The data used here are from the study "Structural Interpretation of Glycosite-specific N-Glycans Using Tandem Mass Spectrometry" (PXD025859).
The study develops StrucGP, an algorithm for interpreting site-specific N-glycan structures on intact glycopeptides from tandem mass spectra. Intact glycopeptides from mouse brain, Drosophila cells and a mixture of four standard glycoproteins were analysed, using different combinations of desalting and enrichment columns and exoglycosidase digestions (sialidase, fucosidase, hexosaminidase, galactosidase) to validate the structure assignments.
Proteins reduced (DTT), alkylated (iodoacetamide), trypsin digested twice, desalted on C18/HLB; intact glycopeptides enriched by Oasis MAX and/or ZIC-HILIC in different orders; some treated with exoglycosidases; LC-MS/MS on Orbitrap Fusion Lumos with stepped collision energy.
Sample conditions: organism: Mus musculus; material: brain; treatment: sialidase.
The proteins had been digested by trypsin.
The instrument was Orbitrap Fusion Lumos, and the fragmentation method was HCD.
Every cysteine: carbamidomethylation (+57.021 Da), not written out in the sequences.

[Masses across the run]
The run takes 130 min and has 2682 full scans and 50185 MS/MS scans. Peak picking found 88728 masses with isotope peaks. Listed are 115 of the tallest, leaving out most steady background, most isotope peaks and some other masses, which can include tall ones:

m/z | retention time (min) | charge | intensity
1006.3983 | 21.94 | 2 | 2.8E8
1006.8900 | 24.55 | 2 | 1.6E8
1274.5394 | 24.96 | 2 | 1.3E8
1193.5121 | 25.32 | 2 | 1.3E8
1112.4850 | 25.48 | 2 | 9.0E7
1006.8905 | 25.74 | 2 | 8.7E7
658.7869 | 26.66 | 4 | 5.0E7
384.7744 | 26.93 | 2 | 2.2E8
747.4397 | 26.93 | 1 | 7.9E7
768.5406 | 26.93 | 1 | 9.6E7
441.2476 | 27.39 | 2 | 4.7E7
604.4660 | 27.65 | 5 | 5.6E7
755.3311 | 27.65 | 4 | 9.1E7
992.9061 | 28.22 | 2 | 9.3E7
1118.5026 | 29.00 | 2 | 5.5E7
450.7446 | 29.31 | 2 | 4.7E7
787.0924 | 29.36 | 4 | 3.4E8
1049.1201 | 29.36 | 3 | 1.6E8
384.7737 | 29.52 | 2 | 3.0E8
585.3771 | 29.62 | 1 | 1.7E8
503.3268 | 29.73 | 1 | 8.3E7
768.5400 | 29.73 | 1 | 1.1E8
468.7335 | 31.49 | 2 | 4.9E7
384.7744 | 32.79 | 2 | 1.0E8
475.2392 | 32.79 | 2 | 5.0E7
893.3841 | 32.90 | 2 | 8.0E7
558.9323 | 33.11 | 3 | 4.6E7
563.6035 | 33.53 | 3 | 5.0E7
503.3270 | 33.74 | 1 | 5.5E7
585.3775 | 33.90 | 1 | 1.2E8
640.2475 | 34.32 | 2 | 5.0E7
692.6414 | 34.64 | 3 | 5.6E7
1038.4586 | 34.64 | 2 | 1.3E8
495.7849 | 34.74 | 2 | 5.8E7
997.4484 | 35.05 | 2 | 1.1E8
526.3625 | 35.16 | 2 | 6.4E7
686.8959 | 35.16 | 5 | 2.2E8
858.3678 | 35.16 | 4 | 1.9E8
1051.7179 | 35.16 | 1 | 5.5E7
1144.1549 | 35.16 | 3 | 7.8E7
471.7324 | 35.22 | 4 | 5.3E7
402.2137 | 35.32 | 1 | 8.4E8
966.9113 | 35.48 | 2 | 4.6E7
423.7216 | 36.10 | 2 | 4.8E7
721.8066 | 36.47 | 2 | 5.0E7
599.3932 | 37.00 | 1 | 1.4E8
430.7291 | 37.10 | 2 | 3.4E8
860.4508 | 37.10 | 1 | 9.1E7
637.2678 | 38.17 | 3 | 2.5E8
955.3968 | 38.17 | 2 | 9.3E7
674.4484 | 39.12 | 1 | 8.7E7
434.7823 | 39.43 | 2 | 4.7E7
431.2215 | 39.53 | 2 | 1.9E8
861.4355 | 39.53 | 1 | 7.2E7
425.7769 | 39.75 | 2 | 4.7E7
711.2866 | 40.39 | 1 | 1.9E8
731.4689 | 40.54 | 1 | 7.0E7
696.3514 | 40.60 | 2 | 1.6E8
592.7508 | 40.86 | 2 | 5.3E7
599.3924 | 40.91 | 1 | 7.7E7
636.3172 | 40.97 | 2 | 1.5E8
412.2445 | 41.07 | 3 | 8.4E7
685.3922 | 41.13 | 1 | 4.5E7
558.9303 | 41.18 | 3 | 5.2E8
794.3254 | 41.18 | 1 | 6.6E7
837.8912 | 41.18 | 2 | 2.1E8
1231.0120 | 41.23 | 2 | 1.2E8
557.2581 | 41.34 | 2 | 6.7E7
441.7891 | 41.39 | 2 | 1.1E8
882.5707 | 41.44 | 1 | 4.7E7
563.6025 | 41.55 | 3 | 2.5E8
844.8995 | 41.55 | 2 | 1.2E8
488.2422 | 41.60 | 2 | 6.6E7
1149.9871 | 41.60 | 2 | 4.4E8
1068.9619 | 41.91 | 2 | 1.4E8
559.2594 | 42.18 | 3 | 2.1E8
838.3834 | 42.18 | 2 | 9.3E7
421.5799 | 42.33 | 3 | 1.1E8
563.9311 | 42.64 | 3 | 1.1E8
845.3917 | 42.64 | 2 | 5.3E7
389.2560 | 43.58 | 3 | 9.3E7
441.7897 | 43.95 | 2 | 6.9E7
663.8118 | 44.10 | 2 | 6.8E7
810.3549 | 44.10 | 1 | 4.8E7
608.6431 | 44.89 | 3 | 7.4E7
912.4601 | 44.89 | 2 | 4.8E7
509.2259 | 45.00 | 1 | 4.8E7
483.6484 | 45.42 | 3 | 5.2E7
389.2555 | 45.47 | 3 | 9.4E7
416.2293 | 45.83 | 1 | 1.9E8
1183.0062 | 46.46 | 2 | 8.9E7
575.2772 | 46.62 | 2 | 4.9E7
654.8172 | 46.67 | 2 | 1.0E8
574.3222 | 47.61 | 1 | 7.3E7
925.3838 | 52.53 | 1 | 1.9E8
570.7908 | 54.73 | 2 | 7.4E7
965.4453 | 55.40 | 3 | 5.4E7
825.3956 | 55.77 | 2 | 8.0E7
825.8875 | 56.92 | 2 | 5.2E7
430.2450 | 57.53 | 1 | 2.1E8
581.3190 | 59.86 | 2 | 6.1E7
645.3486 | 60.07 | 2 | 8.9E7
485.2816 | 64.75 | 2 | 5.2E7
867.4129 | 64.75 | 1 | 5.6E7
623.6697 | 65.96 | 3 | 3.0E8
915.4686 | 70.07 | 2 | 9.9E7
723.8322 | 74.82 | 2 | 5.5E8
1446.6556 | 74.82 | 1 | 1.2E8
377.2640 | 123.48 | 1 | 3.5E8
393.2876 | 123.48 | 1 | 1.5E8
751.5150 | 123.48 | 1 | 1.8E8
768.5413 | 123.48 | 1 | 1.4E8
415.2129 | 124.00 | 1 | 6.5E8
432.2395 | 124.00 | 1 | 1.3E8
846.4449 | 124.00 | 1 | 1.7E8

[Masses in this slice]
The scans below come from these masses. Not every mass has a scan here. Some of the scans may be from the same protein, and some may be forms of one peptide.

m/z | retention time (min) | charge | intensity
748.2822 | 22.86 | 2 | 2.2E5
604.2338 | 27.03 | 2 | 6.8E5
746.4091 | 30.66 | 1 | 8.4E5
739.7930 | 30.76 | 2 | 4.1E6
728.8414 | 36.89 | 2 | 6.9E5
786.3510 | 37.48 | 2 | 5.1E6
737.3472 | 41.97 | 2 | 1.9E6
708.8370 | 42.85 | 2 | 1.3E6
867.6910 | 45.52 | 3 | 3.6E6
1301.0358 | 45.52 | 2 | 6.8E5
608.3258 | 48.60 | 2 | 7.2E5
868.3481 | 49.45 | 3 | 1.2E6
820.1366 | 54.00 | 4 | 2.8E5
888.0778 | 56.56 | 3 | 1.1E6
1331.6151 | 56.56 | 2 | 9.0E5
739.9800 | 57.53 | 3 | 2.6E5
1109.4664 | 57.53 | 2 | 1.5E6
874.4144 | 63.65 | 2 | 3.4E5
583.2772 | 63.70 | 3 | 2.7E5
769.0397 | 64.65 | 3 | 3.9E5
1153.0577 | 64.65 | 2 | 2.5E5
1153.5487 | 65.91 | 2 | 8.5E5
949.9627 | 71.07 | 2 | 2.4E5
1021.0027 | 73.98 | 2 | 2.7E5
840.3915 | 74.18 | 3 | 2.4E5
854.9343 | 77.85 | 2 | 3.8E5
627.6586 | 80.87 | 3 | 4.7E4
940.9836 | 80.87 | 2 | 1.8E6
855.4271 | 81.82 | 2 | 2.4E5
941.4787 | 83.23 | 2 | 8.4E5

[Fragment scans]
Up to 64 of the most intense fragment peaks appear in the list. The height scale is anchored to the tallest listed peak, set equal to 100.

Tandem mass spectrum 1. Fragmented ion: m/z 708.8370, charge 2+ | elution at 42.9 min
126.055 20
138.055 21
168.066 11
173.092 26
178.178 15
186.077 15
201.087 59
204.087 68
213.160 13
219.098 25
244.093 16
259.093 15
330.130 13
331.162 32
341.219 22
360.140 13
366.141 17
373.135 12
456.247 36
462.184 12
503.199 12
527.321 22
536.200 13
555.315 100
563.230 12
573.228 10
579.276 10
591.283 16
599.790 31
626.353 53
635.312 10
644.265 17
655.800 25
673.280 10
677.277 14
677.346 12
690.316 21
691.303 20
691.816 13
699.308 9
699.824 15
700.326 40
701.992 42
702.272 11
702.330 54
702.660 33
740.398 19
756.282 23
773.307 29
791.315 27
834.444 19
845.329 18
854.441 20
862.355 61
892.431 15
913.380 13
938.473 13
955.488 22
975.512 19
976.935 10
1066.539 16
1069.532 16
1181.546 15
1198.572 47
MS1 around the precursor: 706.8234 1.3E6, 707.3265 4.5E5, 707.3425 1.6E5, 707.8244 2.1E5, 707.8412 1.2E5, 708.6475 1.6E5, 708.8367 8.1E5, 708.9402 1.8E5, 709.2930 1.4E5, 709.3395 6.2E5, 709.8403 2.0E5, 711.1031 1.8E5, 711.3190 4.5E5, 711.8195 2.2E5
Fragment ions: [(219.098, "y2"), (462.184, "y4"), (563.230, "y5"), (677.277, "y6"), (791.315, "y7"), (862.355, "y8"), (213.160, "b2"), (341.219, "b3"), (456.247, "b4"), (555.315, "b5"), (626.353, "b6"), (740.398, "b7"), (854.441, "b8"), (955.488, "b9"), (1069.532, "b10"), (1198.572, "b11"), (201.087, "y2-18"), (330.130, "y3-18"), (773.307, "y7-18"), (845.329, "y8-17"), (1181.546, "b11-17"), (527.321, "a5"), (699.824, "precursor-18^2"), (700.326, "precursor-17^2"), (244.093, "int(QD)"), (259.093, "int(EE)"), (373.135, "int(NEE)")]
Leading candidate: LVQDVANNTNEEA (confident, 99%)

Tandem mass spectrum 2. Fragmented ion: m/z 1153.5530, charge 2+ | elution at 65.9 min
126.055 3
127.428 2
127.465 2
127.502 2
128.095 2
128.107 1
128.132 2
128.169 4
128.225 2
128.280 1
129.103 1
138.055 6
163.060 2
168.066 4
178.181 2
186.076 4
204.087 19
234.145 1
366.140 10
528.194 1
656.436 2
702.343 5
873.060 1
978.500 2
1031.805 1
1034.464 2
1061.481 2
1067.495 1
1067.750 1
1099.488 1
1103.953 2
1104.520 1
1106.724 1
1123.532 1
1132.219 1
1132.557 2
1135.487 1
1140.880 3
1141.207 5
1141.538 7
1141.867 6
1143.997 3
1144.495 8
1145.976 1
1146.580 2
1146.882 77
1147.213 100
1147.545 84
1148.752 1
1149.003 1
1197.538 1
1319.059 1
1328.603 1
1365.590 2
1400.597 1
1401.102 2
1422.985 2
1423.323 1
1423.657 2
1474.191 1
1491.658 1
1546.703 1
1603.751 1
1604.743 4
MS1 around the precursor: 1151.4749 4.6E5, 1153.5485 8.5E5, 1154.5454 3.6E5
Fragment ions: nothing assigned
Leading candidate: unknown

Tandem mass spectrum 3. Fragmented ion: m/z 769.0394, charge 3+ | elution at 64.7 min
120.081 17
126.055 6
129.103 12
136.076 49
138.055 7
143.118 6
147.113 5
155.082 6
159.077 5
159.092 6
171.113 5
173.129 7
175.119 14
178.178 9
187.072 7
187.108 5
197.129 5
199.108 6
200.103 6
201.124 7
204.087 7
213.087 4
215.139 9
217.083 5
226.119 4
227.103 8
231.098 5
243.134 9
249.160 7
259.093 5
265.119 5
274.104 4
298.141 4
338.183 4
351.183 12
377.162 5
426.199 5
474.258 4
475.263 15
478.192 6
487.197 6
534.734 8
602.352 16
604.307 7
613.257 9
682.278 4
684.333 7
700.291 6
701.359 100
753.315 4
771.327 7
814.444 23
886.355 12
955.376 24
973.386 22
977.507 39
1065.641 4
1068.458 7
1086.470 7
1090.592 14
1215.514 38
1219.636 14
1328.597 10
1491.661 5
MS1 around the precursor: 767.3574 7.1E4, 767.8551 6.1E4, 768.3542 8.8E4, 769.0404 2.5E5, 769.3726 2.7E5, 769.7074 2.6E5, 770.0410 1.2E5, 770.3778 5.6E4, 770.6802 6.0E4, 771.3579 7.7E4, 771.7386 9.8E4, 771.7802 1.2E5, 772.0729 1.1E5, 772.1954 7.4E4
Fragment ions: [(175.119, "y1"), (475.263, "y4"), (604.307, "y5"), (701.359, "y6"), (351.183, "y6^2"), (814.444, "y7"), (977.507, "y8"), (1090.592, "y9"), (1219.636, "y10"), (613.257, "b6"), (700.291, "b7"), (771.327, "b8"), (886.355, "b9"), (973.386, "b10"), (487.197, "b10^2"), (1086.470, "b11"), (1215.514, "b12"), (1328.597, "b13"), (1491.661, "b14"), (684.333, "y6-17"), (682.278, "b7-18"), (753.315, "b8-18"), (377.162, "b8-18^2"), (955.376, "b10-18"), (478.192, "b10-18^2"), (1068.458, "b11-18"), (534.734, "b11-18^2"), (159.077, "int(SA)"), (173.129, "int(SI-28)"), (187.072, "int(AD)"), (199.108, "int(PE-28)"), (200.103, "int(AQ)"), (201.124, "int(SI)"), (213.087, "int(TE-18)"), (215.139, "int(IE-28)"), (217.083, "int(ES)"), (227.103, "int(PE)"), (231.098, "int(TE)"), (243.134, "int(IE)"), (274.104, "int(SAD)"), (298.141, "int(PEA)"), (426.199, "int(PEAQ)"), (136.076, "immonium Y")]
Leading candidate: HSSATESADSIEIYIPEAQTR (confident, 99%)

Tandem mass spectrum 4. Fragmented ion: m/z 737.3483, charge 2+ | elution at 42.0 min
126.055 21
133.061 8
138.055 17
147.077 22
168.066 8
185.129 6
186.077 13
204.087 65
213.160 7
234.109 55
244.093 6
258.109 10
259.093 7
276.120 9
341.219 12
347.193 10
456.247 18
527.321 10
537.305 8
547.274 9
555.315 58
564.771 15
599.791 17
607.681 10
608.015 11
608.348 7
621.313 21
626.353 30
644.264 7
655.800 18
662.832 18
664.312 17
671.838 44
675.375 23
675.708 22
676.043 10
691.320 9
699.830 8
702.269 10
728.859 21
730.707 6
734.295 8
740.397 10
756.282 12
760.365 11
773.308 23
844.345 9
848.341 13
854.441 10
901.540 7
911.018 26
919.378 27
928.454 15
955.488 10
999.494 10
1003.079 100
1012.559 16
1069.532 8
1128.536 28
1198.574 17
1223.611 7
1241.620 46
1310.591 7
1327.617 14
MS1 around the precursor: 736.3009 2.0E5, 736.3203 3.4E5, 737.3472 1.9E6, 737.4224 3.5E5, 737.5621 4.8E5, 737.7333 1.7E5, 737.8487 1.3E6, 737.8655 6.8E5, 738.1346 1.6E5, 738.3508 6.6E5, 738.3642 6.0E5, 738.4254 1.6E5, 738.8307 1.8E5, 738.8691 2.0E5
Relative to scan 1, this peptide measures about 57.02 Da heavier. The peaks in common include scan 1's b4, b5, b6, b7, b8, b9, b10 and b11. Moved by the same mass: scan 1's y2 to 276.120 (y3 here), y6 to 734.295 (y7 here), y7 to 848.341 (y8 here), y8 to 919.378 (y9 here).
Fragment ions: [(147.077, "y2"), (276.120, "y3"), (734.295, "y7"), (848.341, "y8"), (919.378, "y9"), (213.160, "b2"), (341.219, "b3"), (456.247, "b4"), (555.315, "b5"), (626.353, "b6"), (740.397, "b7"), (854.441, "b8"), (955.488, "b9"), (1069.532, "b10"), (1198.574, "b11"), (1327.617, "b12"), (258.109, "y3-18"), (537.305, "b5-18"), (608.348, "b6-18"), (1310.591, "b12-17"), (527.321, "a5")]
Leading candidate: LVQDVANNTNEEAG (confident, 99%)

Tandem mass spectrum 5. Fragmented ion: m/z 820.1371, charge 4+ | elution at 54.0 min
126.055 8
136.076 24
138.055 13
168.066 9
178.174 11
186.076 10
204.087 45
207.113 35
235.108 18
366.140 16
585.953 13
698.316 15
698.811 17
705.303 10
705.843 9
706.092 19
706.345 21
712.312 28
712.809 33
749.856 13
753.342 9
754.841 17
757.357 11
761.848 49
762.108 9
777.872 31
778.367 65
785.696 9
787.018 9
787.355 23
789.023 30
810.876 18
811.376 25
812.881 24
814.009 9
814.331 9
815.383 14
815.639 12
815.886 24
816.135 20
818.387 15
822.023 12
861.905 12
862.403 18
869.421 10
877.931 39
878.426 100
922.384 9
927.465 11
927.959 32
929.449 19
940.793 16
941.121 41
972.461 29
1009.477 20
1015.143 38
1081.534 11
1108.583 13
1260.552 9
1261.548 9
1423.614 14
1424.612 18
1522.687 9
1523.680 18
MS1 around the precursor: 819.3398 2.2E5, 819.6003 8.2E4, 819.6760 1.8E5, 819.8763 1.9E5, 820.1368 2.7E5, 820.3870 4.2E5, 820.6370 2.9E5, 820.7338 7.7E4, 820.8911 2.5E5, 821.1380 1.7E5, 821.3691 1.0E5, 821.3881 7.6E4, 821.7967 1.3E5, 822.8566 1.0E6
Fragment ions: [(706.345, "y12^2"), (927.959, "y16^2"), (1009.477, "y17^2"), (1260.552, "b10"), (1423.614, "b11"), (712.312, "b11^2"), (787.018, "b19^3"), (1523.680, "b25^2"), (815.639, "precursor-18^4"), (815.886, "precursor-17^4"), (136.076, "immonium Y"), (712.809, "b11^2 13C"), (787.355, "b19^3 13C"), (816.135, "precursor-17^4 13C"), (1261.548, "b10 13C"), (1424.612, "b11 13C")]
Leading candidate: SDKYTFENFQYESRAQINHNIAM(+15.99)QNGR (possible, 45%); AYQETSGHLESGYVISGTCQPSEGNLVHQK selected as M+1 (unlikely, 20%)
The fragments do not clearly separate these candidates.

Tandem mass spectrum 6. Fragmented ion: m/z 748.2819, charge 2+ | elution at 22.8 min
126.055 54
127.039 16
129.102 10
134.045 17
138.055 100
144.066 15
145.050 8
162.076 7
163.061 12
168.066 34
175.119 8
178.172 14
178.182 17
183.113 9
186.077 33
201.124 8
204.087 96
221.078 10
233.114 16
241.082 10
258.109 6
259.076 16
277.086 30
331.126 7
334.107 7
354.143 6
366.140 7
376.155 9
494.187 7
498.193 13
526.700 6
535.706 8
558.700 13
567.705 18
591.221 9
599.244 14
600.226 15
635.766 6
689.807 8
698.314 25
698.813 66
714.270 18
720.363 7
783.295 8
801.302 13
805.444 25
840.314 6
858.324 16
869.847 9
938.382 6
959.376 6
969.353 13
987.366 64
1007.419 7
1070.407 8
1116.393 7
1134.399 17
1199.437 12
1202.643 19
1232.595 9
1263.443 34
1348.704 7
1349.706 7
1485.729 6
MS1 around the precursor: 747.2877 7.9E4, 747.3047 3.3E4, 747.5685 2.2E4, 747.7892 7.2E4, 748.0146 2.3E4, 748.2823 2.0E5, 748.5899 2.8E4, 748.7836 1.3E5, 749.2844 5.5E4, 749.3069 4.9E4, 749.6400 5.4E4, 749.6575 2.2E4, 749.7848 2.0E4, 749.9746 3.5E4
Fragment ions: [(134.045, "y1"), (233.114, "y2"), (498.193, "b5"), (599.244, "b6"), (714.270, "b7"), (801.302, "b8"), (858.324, "b9"), (987.366, "b10"), (494.187, "b10^2"), (1134.399, "b11"), (567.705, "b11^2"), (1263.443, "b12"), (783.295, "b8-18"), (840.314, "b9-18"), (969.353, "b10-18"), (1070.407, "b11-64"), (1116.393, "b11-18"), (558.700, "b11-18^2"), (959.376, "a10"), (334.107, "int(GEM(+15.99))"), (354.143, "int(SQ(+0.98)H)"), (376.155, "int(M(+15.99)EV)")]
Leading candidate: GSSQ(+0.98)HTDSGEM(+15.99)EVD (probable, 95%)

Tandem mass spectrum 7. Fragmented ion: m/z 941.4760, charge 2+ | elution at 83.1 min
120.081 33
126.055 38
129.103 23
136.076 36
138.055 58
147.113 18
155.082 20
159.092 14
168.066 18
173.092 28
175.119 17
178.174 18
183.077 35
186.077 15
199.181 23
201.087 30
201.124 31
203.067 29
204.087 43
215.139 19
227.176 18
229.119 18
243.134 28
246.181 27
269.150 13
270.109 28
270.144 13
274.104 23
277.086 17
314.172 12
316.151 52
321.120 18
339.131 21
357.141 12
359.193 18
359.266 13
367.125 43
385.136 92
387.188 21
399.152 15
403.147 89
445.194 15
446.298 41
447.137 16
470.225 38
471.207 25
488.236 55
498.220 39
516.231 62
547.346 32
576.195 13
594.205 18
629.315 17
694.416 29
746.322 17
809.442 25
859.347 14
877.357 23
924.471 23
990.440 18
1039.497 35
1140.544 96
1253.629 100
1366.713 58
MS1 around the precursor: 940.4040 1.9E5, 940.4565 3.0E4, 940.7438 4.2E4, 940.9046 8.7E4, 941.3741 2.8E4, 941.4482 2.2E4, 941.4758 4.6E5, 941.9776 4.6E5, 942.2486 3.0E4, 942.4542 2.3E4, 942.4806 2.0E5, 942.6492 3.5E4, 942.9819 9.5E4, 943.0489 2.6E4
Fragment ions: [(147.113, "y1"), (246.181, "y2"), (359.266, "y3"), (446.298, "y4"), (547.346, "y5"), (694.416, "y6"), (809.442, "y7"), (924.471, "y8"), (1039.497, "y9"), (1140.544, "y10"), (1253.629, "y11"), (1366.713, "y12"), (201.087, "b2"), (403.147, "b4"), (516.231, "b5"), (629.315, "b6"), (129.103, "y1-18"), (183.077, "b2-18"), (270.109, "b3-18"), (385.136, "b4-18"), (498.220, "b5-18"), (173.092, "a2"), (488.236, "a5"), (199.181, "int(II-28)"), (201.124, "int(SI)"), (203.067, "int(SD)"), (215.139, "int(LT)"), (227.176, "int(II)"), (229.119, "int(DI)"), (274.104, "int(ASD)"), (316.151, "int(SDI)"), (387.188, "int(ASDI)"), (445.194, "int(LTDD)"), (447.137, "int(TDDN(+0.98))"), (120.081, "immonium F")]
Leading candidate: EASDIILTDDN(+0.98)FTSIVK (confident, 99%)

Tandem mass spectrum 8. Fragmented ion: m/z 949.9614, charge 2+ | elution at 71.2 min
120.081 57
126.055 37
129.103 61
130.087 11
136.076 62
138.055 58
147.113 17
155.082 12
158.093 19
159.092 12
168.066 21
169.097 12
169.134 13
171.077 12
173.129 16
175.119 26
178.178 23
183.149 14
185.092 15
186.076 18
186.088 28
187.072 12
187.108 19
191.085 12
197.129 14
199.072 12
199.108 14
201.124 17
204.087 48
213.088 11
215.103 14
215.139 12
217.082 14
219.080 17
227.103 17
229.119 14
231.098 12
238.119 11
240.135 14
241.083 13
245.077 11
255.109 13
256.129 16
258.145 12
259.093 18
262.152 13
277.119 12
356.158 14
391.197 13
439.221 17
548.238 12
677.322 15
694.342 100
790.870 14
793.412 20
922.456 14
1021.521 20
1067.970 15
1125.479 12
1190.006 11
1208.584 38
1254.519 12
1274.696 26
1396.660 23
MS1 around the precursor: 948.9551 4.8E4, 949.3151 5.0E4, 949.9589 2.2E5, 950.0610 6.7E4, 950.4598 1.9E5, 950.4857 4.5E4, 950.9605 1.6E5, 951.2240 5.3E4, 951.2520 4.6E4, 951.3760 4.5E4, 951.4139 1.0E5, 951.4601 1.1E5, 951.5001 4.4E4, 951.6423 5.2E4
Fragment ions: [(147.113, "y1"), (439.221, "y3"), (694.342, "y6"), (793.412, "y7"), (922.456, "y8"), (1021.521, "y9"), (186.088, "b2"), (129.103, "y1-18"), (130.087, "y1-17"), (258.145, "y2-18"), (677.322, "y6-17"), (255.109, "b3-18"), (356.158, "b4-18"), (158.093, "a2"), (238.119, "int(PSA-18)"), (256.129, "int(PSA)"), (548.238, "int(PSAYQ(+0.98))"), (120.081, "immonium F"), (136.076, "immonium Y")]
Leading candidate: NASTFEEVVQ(+0.98)VPSAYQ(+0.98)K (probable, 90%)

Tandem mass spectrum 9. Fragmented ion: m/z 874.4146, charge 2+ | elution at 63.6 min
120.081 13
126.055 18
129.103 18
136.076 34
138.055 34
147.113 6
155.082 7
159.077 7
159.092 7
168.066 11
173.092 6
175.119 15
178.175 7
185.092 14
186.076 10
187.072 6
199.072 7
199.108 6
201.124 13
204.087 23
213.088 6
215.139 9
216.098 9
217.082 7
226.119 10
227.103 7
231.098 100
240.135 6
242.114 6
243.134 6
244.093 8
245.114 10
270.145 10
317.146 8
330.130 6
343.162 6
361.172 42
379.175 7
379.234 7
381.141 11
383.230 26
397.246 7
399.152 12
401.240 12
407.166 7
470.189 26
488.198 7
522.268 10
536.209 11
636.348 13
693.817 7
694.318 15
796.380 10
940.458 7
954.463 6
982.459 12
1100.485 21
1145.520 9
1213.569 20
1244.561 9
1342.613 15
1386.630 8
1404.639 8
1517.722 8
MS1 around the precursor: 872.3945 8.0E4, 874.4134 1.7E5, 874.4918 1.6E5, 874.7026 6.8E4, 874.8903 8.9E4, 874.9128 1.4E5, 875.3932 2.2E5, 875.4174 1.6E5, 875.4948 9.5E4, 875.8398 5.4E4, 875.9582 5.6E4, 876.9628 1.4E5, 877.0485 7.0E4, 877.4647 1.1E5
Fragment ions: [(231.098, "y2"), (636.348, "b6"), (796.380, "b7"), (982.459, "b8"), (1145.520, "b9"), (1404.639, "b12"), (1517.722, "b13"), (213.088, "y2-18"), (1386.630, "b12-18"), (693.817, "b12-18^2"), (954.463, "a8"), (136.076, "immonium Y"), (159.092, "immonium W")]
Leading candidate: KGDVVHCWYTGTLPD (probable, 90%)

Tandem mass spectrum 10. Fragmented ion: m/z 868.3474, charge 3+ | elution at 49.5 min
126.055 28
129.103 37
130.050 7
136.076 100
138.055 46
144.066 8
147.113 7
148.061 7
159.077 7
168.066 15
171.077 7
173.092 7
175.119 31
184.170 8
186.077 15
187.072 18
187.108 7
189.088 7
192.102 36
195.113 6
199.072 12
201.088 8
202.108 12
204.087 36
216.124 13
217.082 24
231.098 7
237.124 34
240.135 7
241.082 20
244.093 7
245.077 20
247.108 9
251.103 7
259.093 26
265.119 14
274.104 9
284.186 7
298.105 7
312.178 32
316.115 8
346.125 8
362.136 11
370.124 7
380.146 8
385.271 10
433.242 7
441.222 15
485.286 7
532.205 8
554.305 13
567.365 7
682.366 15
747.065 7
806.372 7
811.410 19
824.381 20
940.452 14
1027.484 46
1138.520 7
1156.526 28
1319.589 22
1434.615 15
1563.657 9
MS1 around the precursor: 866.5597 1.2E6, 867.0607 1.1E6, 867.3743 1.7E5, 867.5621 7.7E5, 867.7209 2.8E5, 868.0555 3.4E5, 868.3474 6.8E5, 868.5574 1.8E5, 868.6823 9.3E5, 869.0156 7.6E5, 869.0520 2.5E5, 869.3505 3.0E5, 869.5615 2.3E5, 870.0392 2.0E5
Fragment ions: [(175.119, "y1"), (312.178, "y2"), (441.222, "y3"), (554.305, "y4"), (682.366, "y5"), (811.410, "y6"), (940.452, "y7"), (1027.484, "y8"), (1156.526, "y9"), (1319.589, "y10"), (1434.615, "y11"), (1563.657, "y12"), (265.119, "b2"), (380.146, "b3"), (1138.520, "y9-18"), (247.108, "b2-18"), (362.136, "b3-18"), (237.124, "a2"), (159.077, "int(GE-28)"), (187.072, "int(GE)"), (189.088, "int(TD-28)"), (199.072, "int(TD-18)"), (217.082, "int(TD)"), (231.098, "int(EE-28)"), (241.082, "int(EE-18)"), (245.077, "int(DQ(+0.98))"), (259.093, "int(EE)"), (274.104, "int(Q(+0.98)SG)"), (298.105, "int(GEE-18)"), (316.115, "int(GEE)"), (346.125, "int(TDQ(+0.98))"), (136.076, "immonium Y")]
Leading candidate: YTDQ(+0.98)SGEEEEDYESEEQLQ(+0.98)HR (likely, 75%); YTDQSGEEEEDYESEEQLQ(+0.98)HR selected as M+1 (unlikely, 15%)
The 1 Da shift has two readings: isotope or deamidation.

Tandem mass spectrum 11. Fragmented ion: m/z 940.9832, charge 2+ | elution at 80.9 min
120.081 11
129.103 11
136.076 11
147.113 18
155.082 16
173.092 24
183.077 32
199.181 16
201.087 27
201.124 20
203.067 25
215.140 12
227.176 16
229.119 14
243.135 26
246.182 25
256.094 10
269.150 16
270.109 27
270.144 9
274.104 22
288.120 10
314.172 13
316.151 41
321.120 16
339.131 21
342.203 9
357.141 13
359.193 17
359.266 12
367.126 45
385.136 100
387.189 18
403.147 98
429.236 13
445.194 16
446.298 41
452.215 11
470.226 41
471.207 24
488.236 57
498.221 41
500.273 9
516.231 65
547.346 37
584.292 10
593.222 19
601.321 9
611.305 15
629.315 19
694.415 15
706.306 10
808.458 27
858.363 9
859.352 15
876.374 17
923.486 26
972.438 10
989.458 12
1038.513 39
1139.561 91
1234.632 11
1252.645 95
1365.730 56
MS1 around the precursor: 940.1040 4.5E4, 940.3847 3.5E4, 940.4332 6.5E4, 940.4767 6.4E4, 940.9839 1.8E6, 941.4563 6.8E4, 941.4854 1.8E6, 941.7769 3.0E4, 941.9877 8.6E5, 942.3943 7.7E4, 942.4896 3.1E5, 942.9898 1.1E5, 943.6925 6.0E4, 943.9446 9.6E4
Relative to scan 7, this peptide measures about 0.99 Da lighter. Recurring here: that scan's b5, b6, y1, y2, y3, y4, y5 and y6. Shifted by that mass: that scan's y7 to 808.458, y8 to 923.486, y9 to 1038.513, y10 to 1139.561, y11 to 1252.645.
Fragment ions: [(147.113, "y1"), (246.182, "y2"), (359.266, "y3"), (446.298, "y4"), (547.346, "y5"), (694.415, "y6"), (808.458, "y7"), (923.486, "y8"), (1038.513, "y9"), (1139.561, "y10"), (1252.645, "y11"), (1365.730, "y12"), (201.087, "b2"), (288.120, "b3"), (403.147, "b4"), (516.231, "b5"), (629.315, "b6"), (129.103, "y1-18"), (1234.632, "y11-18"), (183.077, "b2-18"), (270.109, "b3-18"), (385.136, "b4-18"), (498.221, "b5-18"), (611.305, "b6-18"), (173.092, "a2"), (488.236, "a5"), (601.321, "a6"), (199.181, "int(II-28)"), (201.124, "int(SI)"), (203.067, "int(SD)"), (215.140, "int(LT)"), (227.176, "int(II)"), (229.119, "int(DI)"), (256.094, "int(ASD-18)"), (274.104, "int(ASD)"), (316.151, "int(SDI)"), (342.203, "int(DII)"), (387.189, "int(ASDI)"), (429.236, "int(SDII)"), (445.194, "int(LTDD)"), (120.081, "immonium F")]
Leading candidate: EASDIILTDDNFTSIVK (confident, 99%)

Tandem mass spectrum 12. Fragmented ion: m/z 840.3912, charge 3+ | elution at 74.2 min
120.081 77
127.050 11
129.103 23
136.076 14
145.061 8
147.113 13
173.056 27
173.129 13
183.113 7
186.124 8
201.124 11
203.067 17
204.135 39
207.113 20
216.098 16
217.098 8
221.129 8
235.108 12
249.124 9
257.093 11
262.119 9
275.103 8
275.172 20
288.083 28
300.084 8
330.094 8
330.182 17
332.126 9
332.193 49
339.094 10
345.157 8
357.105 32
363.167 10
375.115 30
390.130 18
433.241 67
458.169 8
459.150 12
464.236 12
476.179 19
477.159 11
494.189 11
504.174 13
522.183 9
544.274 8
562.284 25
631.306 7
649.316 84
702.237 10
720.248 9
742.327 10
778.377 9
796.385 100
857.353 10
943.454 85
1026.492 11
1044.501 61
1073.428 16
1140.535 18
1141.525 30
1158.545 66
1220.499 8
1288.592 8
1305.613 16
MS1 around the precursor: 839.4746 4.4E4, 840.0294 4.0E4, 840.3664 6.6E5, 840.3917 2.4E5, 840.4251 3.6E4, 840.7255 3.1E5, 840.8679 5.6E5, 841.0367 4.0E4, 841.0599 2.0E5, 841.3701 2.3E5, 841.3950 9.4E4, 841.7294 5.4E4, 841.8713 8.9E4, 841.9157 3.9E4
Fragment ions: [(147.113, "y1"), (464.236, "y4"), (742.327, "y6"), (857.353, "y7"), (1073.428, "y9"), (1220.499, "y10"), (201.124, "b2"), (129.103, "y1-18"), (183.113, "b2-18"), (330.182, "b3-18"), (173.129, "a2"), (120.081, "immonium F"), (136.076, "immonium Y")]
Leading candidate: VTFAPTYKYDLFSEDYDTSEK (probable, 90%)

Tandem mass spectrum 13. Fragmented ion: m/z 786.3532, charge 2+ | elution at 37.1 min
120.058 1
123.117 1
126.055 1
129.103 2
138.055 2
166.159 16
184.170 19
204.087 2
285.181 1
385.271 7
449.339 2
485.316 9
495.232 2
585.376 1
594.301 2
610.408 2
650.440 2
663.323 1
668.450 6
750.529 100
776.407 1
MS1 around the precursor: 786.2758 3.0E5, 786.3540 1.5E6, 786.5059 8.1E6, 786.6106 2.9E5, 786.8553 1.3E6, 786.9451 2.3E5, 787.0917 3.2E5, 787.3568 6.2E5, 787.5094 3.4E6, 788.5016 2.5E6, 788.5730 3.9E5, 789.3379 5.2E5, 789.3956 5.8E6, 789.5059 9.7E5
Fragment ions: [(495.232, "b6"), (594.301, "b7"), (663.323, "b8-18"), (776.407, "b9-18")]
Leading candidate: ASAGHAVSITQDDGGAD (possible, 60%)

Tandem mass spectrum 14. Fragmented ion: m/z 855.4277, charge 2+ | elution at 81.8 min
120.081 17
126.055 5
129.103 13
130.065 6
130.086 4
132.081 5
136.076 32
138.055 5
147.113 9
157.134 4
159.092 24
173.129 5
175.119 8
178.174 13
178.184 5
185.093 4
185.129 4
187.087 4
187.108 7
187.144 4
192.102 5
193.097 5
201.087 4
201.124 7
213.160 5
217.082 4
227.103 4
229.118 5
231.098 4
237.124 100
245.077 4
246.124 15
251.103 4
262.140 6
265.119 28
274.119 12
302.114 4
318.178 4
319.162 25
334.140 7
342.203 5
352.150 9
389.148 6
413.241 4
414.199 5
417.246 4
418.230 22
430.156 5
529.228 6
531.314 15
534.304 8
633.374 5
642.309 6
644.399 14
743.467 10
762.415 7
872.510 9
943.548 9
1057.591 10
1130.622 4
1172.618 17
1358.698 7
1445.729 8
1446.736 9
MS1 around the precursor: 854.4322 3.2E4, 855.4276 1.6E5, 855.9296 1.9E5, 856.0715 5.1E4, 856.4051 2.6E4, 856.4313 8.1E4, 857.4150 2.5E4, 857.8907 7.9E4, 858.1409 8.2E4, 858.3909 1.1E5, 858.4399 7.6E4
Fragment ions: [(147.113, "y1"), (262.140, "y2"), (319.162, "y3"), (418.230, "y4"), (531.314, "y5"), (644.399, "y6"), (743.467, "y7"), (872.510, "y8"), (943.548, "y9"), (1057.591, "y10"), (1172.618, "y11"), (1358.698, "y12"), (1445.729, "y13"), (265.119, "b2"), (352.150, "b3"), (129.103, "y1-18"), (130.086, "y1-17"), (334.140, "b3-18"), (237.124, "a2"), (201.087, "int(AQ(+0.98))"), (201.124, "int(Q(+0.98)V-28)"), (213.160, "int(VI)"), (229.118, "int(Q(+0.98)V)"), (246.124, "int(SW-28)"), (251.103, "int(YS)"), (274.119, "int(SW)"), (302.114, "int(WD)"), (342.203, "int(Q(+0.98)VI)"), (389.148, "int(SWD)"), (413.241, "int(AQ(+0.98)VI)"), (414.199, "int(NAQ(+0.98)V)"), (430.156, "int(DNAQ(+0.98))"), (136.076, "immonium Y"), (159.092, "immonium W"), (1446.736, "y13 13C")]
Leading candidate: TYSWDNAQ(+0.98)VILVGN(+0.98)K (possible, 50%); TYSWDNAQ(+0.98)VLLVGN(+0.98)K (possible, 50%)
Leucine and isoleucine cannot be told apart here.

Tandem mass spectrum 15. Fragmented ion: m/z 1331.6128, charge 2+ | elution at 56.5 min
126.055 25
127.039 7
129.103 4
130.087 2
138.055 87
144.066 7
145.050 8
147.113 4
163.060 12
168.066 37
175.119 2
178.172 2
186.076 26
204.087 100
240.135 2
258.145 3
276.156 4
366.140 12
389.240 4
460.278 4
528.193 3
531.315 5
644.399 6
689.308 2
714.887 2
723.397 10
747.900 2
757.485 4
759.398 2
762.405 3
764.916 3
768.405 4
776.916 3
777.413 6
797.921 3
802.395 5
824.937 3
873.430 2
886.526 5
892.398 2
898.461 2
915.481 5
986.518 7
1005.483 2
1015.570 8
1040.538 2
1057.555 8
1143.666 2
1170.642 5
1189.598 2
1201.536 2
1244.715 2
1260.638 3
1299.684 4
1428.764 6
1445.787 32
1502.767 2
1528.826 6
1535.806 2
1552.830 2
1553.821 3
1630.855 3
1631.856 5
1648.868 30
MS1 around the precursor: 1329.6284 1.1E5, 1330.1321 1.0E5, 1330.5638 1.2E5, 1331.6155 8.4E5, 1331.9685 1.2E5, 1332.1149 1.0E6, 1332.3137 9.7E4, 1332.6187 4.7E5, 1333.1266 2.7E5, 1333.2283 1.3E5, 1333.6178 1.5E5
Fragment ions: [(147.113, "y1"), (276.156, "y2"), (389.240, "y3"), (460.278, "y4"), (531.315, "y5"), (644.399, "y6"), (757.485, "y7"), (886.526, "y8"), (1015.570, "y9"), (1143.666, "y10"), (1244.715, "y11"), (689.308, "b6"), (802.395, "b7"), (915.481, "b8"), (986.518, "b9"), (1057.555, "b10"), (1170.642, "b11"), (1299.684, "b12"), (129.103, "y1-18"), (130.087, "y1-17"), (258.145, "y2-18"), (898.461, "b8-17"), (1040.538, "b10-17"), (138.055, "oxonium HexNAc fragment"), (144.066, "oxonium HexNAc fragment"), (168.066, "oxonium HexNAc-2H2O"), (186.076, "oxonium HexNAc-H2O"), (204.087, "oxonium HexNAc"), (366.140, "oxonium HexHexNAc"), (528.193, "oxonium Hex2HexNAc"), (723.397, "Y0^2"), (824.937, "Y1^2"), (1445.787, "Y0"), (1648.868, "Y1")]
Leading candidate: N(+1216.42)STKEEILAALEK (probable, 90%)

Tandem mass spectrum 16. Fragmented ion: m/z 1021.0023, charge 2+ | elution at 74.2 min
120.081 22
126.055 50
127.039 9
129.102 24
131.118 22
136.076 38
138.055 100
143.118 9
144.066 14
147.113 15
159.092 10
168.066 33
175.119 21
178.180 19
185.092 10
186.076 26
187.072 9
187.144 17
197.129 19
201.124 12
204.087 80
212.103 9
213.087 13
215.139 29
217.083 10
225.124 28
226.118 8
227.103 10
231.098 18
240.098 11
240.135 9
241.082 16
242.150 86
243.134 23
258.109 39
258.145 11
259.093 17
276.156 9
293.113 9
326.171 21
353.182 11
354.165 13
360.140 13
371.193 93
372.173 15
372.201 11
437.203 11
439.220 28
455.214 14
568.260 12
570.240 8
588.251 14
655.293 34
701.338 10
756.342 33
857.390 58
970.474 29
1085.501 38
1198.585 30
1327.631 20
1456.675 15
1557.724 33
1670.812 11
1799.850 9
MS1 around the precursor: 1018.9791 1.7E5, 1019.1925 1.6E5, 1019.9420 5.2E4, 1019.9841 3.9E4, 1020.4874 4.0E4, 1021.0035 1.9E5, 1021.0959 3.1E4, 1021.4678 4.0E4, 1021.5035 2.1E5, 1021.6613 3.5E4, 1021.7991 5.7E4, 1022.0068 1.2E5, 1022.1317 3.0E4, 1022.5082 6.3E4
Fragment ions: [(147.113, "y1"), (276.156, "y2"), (439.220, "y3"), (568.260, "y4"), (655.293, "y5"), (756.342, "y6"), (857.390, "y7"), (970.474, "y8"), (1085.501, "y9"), (1198.585, "y10"), (1327.631, "y11"), (1456.675, "y12"), (1557.724, "y13"), (1670.812, "y14"), (1799.850, "y15"), (242.150, "b2"), (371.193, "b3"), (129.102, "y1-18"), (258.145, "y2-18"), (225.124, "b2-17"), (353.182, "b3-18"), (354.165, "b3-17"), (187.144, "int(IT-28)"), (197.129, "int(IT-18)"), (213.087, "int(TE-18)"), (215.139, "int(IT)"), (217.083, "int(SE)"), (231.098, "int(TE)"), (240.098, "int(QE-18)"), (241.082, "int(EQ(+0.98)-18)"), (243.134, "int(EI)"), (258.109, "int(QE)"), (259.093, "int(EQ(+0.98))"), (293.113, "int(EY)"), (360.140, "int(TEQ(+0.98))"), (136.076, "immonium Y")]
Leading candidate: IQEITEQ(+0.98)LDITTSEYEK (confident, 99%)

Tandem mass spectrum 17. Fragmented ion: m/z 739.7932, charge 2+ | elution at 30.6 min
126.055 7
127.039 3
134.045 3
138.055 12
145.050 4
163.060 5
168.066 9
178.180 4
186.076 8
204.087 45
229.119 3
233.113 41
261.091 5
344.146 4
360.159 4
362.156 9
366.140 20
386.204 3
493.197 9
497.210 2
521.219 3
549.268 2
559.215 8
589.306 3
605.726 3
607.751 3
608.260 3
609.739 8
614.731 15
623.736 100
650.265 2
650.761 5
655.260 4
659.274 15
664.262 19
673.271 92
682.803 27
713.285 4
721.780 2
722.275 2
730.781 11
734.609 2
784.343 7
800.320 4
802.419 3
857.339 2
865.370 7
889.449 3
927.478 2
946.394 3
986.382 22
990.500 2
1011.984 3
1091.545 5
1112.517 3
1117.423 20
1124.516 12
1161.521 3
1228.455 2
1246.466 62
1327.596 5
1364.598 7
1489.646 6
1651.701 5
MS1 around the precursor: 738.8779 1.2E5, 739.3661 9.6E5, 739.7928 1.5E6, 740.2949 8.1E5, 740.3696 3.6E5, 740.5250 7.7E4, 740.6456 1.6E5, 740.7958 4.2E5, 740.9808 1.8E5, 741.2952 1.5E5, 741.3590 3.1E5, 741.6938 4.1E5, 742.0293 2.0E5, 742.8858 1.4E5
Against scan 6, this peptide measures about 16.98 Da lighter. Recurring here: that scan's y1 and y2. Shifted by that mass, divided by the ion's charge: scan 6's b11 to 1117.423, b11^2 to 559.215, b12 to 1246.466.
Fragment ions: [(134.045, "y1"), (233.113, "y2"), (362.156, "y3"), (493.197, "y4"), (497.210, "b5"), (713.285, "b7"), (800.320, "b8"), (857.339, "b9"), (986.382, "b10"), (1117.423, "b11"), (559.215, "b11^2"), (1246.466, "b12"), (623.736, "b12^2"), (673.271, "b13^2"), (344.146, "y3-18"), (1228.455, "b12-18"), (614.731, "b12-18^2"), (664.262, "b13-18^2"), (730.781, "precursor-18^2"), (229.119, "int(EV)"), (261.091, "int(EM)"), (360.159, "int(MEV)")]
Leading candidate: GSSQHTDSGEMEVD (confident, 99%)

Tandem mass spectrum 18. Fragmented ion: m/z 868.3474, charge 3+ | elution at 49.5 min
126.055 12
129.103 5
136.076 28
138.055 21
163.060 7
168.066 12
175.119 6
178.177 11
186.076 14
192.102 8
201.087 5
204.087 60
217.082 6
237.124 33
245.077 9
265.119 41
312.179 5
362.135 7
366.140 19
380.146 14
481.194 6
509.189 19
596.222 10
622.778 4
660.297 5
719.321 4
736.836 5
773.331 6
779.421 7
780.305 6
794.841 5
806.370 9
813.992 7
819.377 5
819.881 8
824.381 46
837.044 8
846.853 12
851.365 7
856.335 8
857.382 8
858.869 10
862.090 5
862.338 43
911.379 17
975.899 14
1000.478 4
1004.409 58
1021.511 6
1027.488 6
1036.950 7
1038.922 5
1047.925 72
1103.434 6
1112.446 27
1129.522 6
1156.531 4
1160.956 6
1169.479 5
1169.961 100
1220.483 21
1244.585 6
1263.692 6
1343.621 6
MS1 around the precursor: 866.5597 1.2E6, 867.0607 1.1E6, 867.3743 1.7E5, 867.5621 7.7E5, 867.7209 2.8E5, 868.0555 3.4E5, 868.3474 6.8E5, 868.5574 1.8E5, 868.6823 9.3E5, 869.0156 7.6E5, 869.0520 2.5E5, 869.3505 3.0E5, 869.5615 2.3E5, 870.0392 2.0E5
Fragment ions: [(175.119, "y1"), (312.179, "y2"), (1027.488, "y8"), (1156.531, "y9"), (660.297, "y10^2"), (846.853, "y13^2"), (911.379, "y14^2"), (975.899, "y15^2"), (1004.409, "y16^2"), (1047.925, "y17^2"), (1112.446, "y18^2"), (1169.961, "y19^2"), (780.305, "y19^3"), (1220.483, "y20^2"), (813.992, "y20^3"), (265.119, "b2"), (380.146, "b3"), (509.189, "b4"), (596.222, "b5"), (773.331, "y12-18^2"), (1038.922, "y17-18^2"), (1103.434, "y18-18^2"), (1160.956, "y19-18^2"), (362.135, "b3-18"), (237.124, "a2"), (481.194, "a4"), (862.338, "precursor-18^3"), (217.082, "int(TD)"), (245.077, "int(DQ(+0.98))"), (136.076, "immonium Y")]
Leading candidate: YTDQ(+0.98)SGEEEEDYESEEQ(+0.98)LQHR (possible, 50%); YTDQ(+0.98)SGEEEEDYESEEQLQ(+0.98)HR (possible, 50%)
These differ only in where the modification sits.

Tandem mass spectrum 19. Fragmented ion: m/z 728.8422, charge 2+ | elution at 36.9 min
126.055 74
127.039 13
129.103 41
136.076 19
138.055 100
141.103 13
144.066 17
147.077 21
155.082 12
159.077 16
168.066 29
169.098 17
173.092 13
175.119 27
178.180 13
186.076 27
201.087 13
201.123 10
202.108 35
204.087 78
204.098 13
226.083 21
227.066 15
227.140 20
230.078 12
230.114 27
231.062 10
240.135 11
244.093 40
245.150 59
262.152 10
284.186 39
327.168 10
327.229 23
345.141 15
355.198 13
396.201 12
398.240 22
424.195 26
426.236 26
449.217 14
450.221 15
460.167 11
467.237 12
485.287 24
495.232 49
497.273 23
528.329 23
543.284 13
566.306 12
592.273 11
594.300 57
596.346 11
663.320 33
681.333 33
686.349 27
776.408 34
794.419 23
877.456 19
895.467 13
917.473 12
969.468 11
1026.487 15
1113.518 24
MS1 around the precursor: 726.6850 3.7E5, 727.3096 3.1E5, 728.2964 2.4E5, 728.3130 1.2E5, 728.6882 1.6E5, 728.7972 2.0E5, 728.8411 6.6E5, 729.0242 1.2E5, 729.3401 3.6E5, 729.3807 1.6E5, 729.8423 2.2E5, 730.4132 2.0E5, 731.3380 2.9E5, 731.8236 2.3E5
Fragment ions: [(147.077, "y2"), (204.098, "y3"), (159.077, "b2"), (230.114, "b3"), (424.195, "b5"), (495.232, "b6"), (594.300, "b7"), (681.333, "b8"), (794.419, "b9"), (895.467, "b10"), (663.320, "b8-18"), (776.408, "b9-18"), (877.456, "b10-18"), (396.201, "a5"), (467.237, "a6"), (566.306, "a7"), (230.078, "int(DGG)"), (345.141, "int(TQD)"), (460.167, "int(TQDD)")]
Leading candidate: ASAGHAVSITQDDGGA (confident, 99%)

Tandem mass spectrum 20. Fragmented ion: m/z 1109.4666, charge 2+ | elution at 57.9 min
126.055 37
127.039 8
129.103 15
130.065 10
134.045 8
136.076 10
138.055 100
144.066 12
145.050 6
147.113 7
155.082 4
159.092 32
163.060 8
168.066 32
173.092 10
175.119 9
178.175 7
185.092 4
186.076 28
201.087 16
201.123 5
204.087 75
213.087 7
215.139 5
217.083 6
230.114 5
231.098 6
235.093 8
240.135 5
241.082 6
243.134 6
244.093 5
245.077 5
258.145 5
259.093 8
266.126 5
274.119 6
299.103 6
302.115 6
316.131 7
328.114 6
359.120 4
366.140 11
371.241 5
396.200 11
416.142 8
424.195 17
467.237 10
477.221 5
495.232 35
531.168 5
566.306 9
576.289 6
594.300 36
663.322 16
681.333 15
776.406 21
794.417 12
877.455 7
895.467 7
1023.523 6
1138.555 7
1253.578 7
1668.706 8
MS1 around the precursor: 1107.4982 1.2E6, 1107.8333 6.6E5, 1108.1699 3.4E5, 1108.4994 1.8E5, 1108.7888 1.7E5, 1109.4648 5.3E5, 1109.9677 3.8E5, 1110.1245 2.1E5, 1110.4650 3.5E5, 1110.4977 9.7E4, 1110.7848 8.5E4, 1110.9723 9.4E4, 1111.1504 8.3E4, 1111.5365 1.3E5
Compared with scan 19, this peptide measures about 761.25 Da heavier. Shared peaks include that scan's b3, b5, b6, b7, b8, b9 and b10.
Fragment ions: [(134.045, "y1"), (235.093, "y2"), (230.114, "b3"), (424.195, "b5"), (495.232, "b6"), (594.300, "b7"), (681.333, "b8"), (794.417, "b9"), (895.467, "b10"), (1023.523, "b11"), (1138.555, "b12"), (1253.578, "b13"), (1668.706, "b18"), (217.083, "y2-18"), (477.221, "b6-18"), (576.289, "b7-18"), (663.322, "b8-18"), (776.406, "b9-18"), (877.455, "b10-18"), (396.200, "a5"), (467.237, "a6"), (566.306, "a7"), (240.135, "int(AVS-18)"), (244.093, "int(GAD)"), (258.145, "int(AVS)"), (266.126, "int(AGH)"), (359.120, "int(QDD)"), (416.142, "int(QDDG)"), (159.092, "immonium W")]
Leading candidate: ASAGHAVSITQDDGGADDWETD (confident, 99%)

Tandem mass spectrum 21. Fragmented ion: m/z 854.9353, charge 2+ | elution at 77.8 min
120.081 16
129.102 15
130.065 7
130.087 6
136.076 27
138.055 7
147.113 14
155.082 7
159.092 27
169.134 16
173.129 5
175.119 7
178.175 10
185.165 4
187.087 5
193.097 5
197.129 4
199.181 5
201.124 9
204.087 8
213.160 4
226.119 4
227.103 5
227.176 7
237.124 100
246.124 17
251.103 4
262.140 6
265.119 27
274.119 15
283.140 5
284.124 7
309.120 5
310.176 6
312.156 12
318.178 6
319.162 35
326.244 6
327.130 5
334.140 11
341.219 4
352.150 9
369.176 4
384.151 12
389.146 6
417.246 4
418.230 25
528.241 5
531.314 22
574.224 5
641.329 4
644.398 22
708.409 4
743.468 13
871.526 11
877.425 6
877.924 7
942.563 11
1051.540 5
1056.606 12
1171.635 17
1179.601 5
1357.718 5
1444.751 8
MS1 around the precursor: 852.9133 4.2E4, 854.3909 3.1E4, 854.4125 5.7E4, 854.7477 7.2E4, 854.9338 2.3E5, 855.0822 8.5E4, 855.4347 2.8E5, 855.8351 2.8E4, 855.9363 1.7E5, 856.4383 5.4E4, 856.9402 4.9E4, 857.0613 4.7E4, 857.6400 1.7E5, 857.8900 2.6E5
Fragment ions: [(147.113, "y1"), (262.140, "y2"), (319.162, "y3"), (418.230, "y4"), (531.314, "y5"), (644.398, "y6"), (743.468, "y7"), (871.526, "y8"), (942.563, "y9"), (1056.606, "y10"), (1171.635, "y11"), (1357.718, "y12"), (1444.751, "y13"), (265.119, "b2"), (352.150, "b3"), (129.102, "y1-18"), (130.087, "y1-17"), (334.140, "b3-18"), (237.124, "a2"), (185.165, "int(VI-28)"), (199.181, "int(IL-28)"), (213.160, "int(VI)"), (227.176, "int(IL)"), (246.124, "int(SW-28)"), (251.103, "int(YS)"), (274.119, "int(SW)"), (326.244, "int(VIL)"), (341.219, "int(QVI)"), (389.146, "int(SWD)"), (136.076, "immonium Y"), (159.092, "immonium W")]
Leading candidate: TYSWDNAQVILVGN(+0.98)K (possible, 50%); TYSWDNAQVLLVGN(+0.98)K (possible, 50%)
Leucine and isoleucine cannot be told apart here.

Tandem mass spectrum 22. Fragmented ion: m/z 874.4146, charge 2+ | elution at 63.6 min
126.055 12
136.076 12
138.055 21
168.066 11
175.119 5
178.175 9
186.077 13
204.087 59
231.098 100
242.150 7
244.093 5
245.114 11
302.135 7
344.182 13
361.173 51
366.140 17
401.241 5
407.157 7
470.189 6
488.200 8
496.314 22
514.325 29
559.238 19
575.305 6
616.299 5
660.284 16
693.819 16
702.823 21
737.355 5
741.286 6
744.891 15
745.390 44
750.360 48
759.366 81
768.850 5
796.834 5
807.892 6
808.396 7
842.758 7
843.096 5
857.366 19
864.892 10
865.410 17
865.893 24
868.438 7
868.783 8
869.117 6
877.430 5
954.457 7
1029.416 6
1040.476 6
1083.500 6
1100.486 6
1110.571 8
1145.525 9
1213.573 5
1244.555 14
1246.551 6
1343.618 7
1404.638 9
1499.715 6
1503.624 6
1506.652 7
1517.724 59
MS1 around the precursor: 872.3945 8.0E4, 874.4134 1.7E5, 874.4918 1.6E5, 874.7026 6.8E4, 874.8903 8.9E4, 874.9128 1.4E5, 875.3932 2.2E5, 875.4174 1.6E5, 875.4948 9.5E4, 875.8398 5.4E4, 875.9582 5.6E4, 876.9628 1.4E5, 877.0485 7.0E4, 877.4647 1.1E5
Same precursor as scan 9 and at about the same time. Recurring here: scan 9's b9, b12, b13 and y2.
Fragment ions: [(231.098, "y2"), (344.182, "y3"), (1145.525, "b9"), (1404.638, "b12"), (702.823, "b12^2"), (1517.724, "b13"), (759.366, "b13^2"), (807.892, "b14^2"), (693.819, "b12-18^2"), (1499.715, "b13-18"), (750.360, "b13-18^2"), (865.410, "precursor-18^2"), (865.893, "precursor-17^2"), (136.076, "immonium Y"), (808.396, "b14^2 13C")]
Leading candidate: KGDVVHCWYTGTLPD (likely, 65%)

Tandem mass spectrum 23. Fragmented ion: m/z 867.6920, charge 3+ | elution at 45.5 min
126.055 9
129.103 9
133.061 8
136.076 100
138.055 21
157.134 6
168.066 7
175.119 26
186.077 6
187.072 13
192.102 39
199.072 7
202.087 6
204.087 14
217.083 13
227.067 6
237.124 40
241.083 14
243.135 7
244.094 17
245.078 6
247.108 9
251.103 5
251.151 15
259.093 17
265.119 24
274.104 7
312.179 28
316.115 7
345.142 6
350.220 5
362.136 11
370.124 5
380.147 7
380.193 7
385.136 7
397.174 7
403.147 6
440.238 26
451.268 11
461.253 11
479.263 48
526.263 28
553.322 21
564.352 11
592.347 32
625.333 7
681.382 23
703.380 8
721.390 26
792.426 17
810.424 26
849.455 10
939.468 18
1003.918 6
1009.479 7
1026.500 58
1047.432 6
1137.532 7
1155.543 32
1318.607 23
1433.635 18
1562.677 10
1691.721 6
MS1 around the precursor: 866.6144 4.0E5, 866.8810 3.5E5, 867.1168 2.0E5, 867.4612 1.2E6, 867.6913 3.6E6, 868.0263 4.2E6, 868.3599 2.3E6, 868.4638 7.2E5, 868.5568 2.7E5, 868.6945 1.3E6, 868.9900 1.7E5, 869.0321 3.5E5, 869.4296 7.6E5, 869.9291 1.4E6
Fragment ions: [(175.119, "y1"), (312.179, "y2"), (440.238, "y3"), (553.322, "y4"), (681.382, "y5"), (810.424, "y6"), (939.468, "y7"), (1026.500, "y8"), (1155.543, "y9"), (1318.607, "y10"), (1433.635, "y11"), (1562.677, "y12"), (1691.721, "y13"), (1003.918, "y16^2"), (1047.432, "y17^2"), (265.119, "b2"), (380.147, "b3"), (1009.479, "y8-17"), (1137.532, "y9-18"), (247.108, "b2-18"), (362.136, "b3-18"), (237.124, "a2"), (187.072, "int(GE)"), (199.072, "int(TD-18)"), (217.083, "int(TD)"), (227.067, "int(ED-18)"), (241.083, "int(EE-18)"), (244.094, "int(DQ)"), (245.078, "int(ED)"), (259.093, "int(EE)"), (274.104, "int(SGE)"), (316.115, "int(GEE)"), (345.142, "int(TDQ)"), (403.147, "int(SGEE)"), (136.076, "immonium Y")]
Leading candidate: YTDQSGEEEEDYESEEQLQHR (confident, 99%)

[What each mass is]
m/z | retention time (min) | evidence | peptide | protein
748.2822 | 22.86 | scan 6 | GSSQ(+0.98)HTDSGEM(+15.99)EVD | Hspa4l
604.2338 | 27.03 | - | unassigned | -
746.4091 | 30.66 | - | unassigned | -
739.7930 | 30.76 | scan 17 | GSSQHTDSGEMEVD | Hspa4l
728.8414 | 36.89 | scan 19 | ASAGHAVSITQDDGGA | Cttn
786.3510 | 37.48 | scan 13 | ASAGHAVSITQDDGGAD (uncertain) | Cttn, if the peptide is right
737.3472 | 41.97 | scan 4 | LVQDVANNTNEEAG | Hspd1
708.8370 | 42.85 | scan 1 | LVQDVANNTNEEA | Hspd1
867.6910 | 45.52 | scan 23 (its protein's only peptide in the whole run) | YTDQSGEEEEDYESEEQLQHR | Coq9 (rests on one peptide)
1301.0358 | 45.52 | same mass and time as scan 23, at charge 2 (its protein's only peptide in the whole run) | YTDQSGEEEEDYESEEQLQHR | Coq9 (rests on one peptide)
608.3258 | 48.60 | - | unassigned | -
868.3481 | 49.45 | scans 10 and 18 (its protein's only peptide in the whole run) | YTDQ(+0.98)SGEEEEDYESEEQLQ(+0.98)HR (uncertain) | Coq9 (rests on one peptide)
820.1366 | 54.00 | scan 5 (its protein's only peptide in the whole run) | SDKYTFENFQYESRAQINHNIAM(+15.99)QNGR (only a guess) | Myoz2, if the peptide is right (rests on one peptide)
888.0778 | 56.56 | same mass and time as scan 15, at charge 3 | N(+1216.42)STKEEILAALEK | Psap
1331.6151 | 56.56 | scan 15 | N(+1216.42)STKEEILAALEK | Psap
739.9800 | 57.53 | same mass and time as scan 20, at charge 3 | ASAGHAVSITQDDGGADDWETD | Cttn
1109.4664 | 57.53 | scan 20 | ASAGHAVSITQDDGGADDWETD | Cttn
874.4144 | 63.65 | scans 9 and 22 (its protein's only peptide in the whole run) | KGDVVHCWYTGTLPD | Fkbp3 (rests on one peptide)
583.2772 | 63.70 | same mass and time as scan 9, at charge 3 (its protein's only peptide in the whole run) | KGDVVHCWYTGTLPD | Fkbp3 (rests on one peptide)
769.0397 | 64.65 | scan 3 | HSSATESADSIEIYIPEAQTR | Dlgap3
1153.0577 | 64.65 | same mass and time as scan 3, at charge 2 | HSSATESADSIEIYIPEAQTR | Dlgap3
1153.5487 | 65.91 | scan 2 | unassigned | -
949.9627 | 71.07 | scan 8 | NASTFEEVVQ(+0.98)VPSAYQ(+0.98)K | Cttn
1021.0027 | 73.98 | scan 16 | IQEITEQ(+0.98)LDITTSEYEK | Hspd1
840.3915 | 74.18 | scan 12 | VTFAPTYKYDLFSEDYDTSEK | Synj1
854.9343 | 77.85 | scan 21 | TYSWDNAQVILVGN(+0.98)K (I or L uncertain) | Rab3a (or a close relative)
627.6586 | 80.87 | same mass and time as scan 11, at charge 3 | EASDIILTDDNFTSIVK | Atp2b1 (or a close relative)
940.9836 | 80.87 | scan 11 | EASDIILTDDNFTSIVK | Atp2b1 (or a close relative)
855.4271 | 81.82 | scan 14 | TYSWDNAQ(+0.98)VILVGN(+0.98)K (I or L uncertain) | Rab3a (or a close relative)
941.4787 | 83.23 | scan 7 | EASDIILTDDN(+0.98)FTSIVK | Atp2b1 (or a close relative)

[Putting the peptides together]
- Scans 1, 4 and 16: 3 peptides of 60 kDa heat shock protein, mitochondrial (Hspd1, P63038). These scans cover residues 97-110 and 371-387 of its 573 residues.
- Scans 8, 19 and 20: 3 peptides of Src substrate cortactin (Cttn, Q60598). These scans cover residues 4-25 and 320-336 of its 546 residues. Scan 13 may belong here too.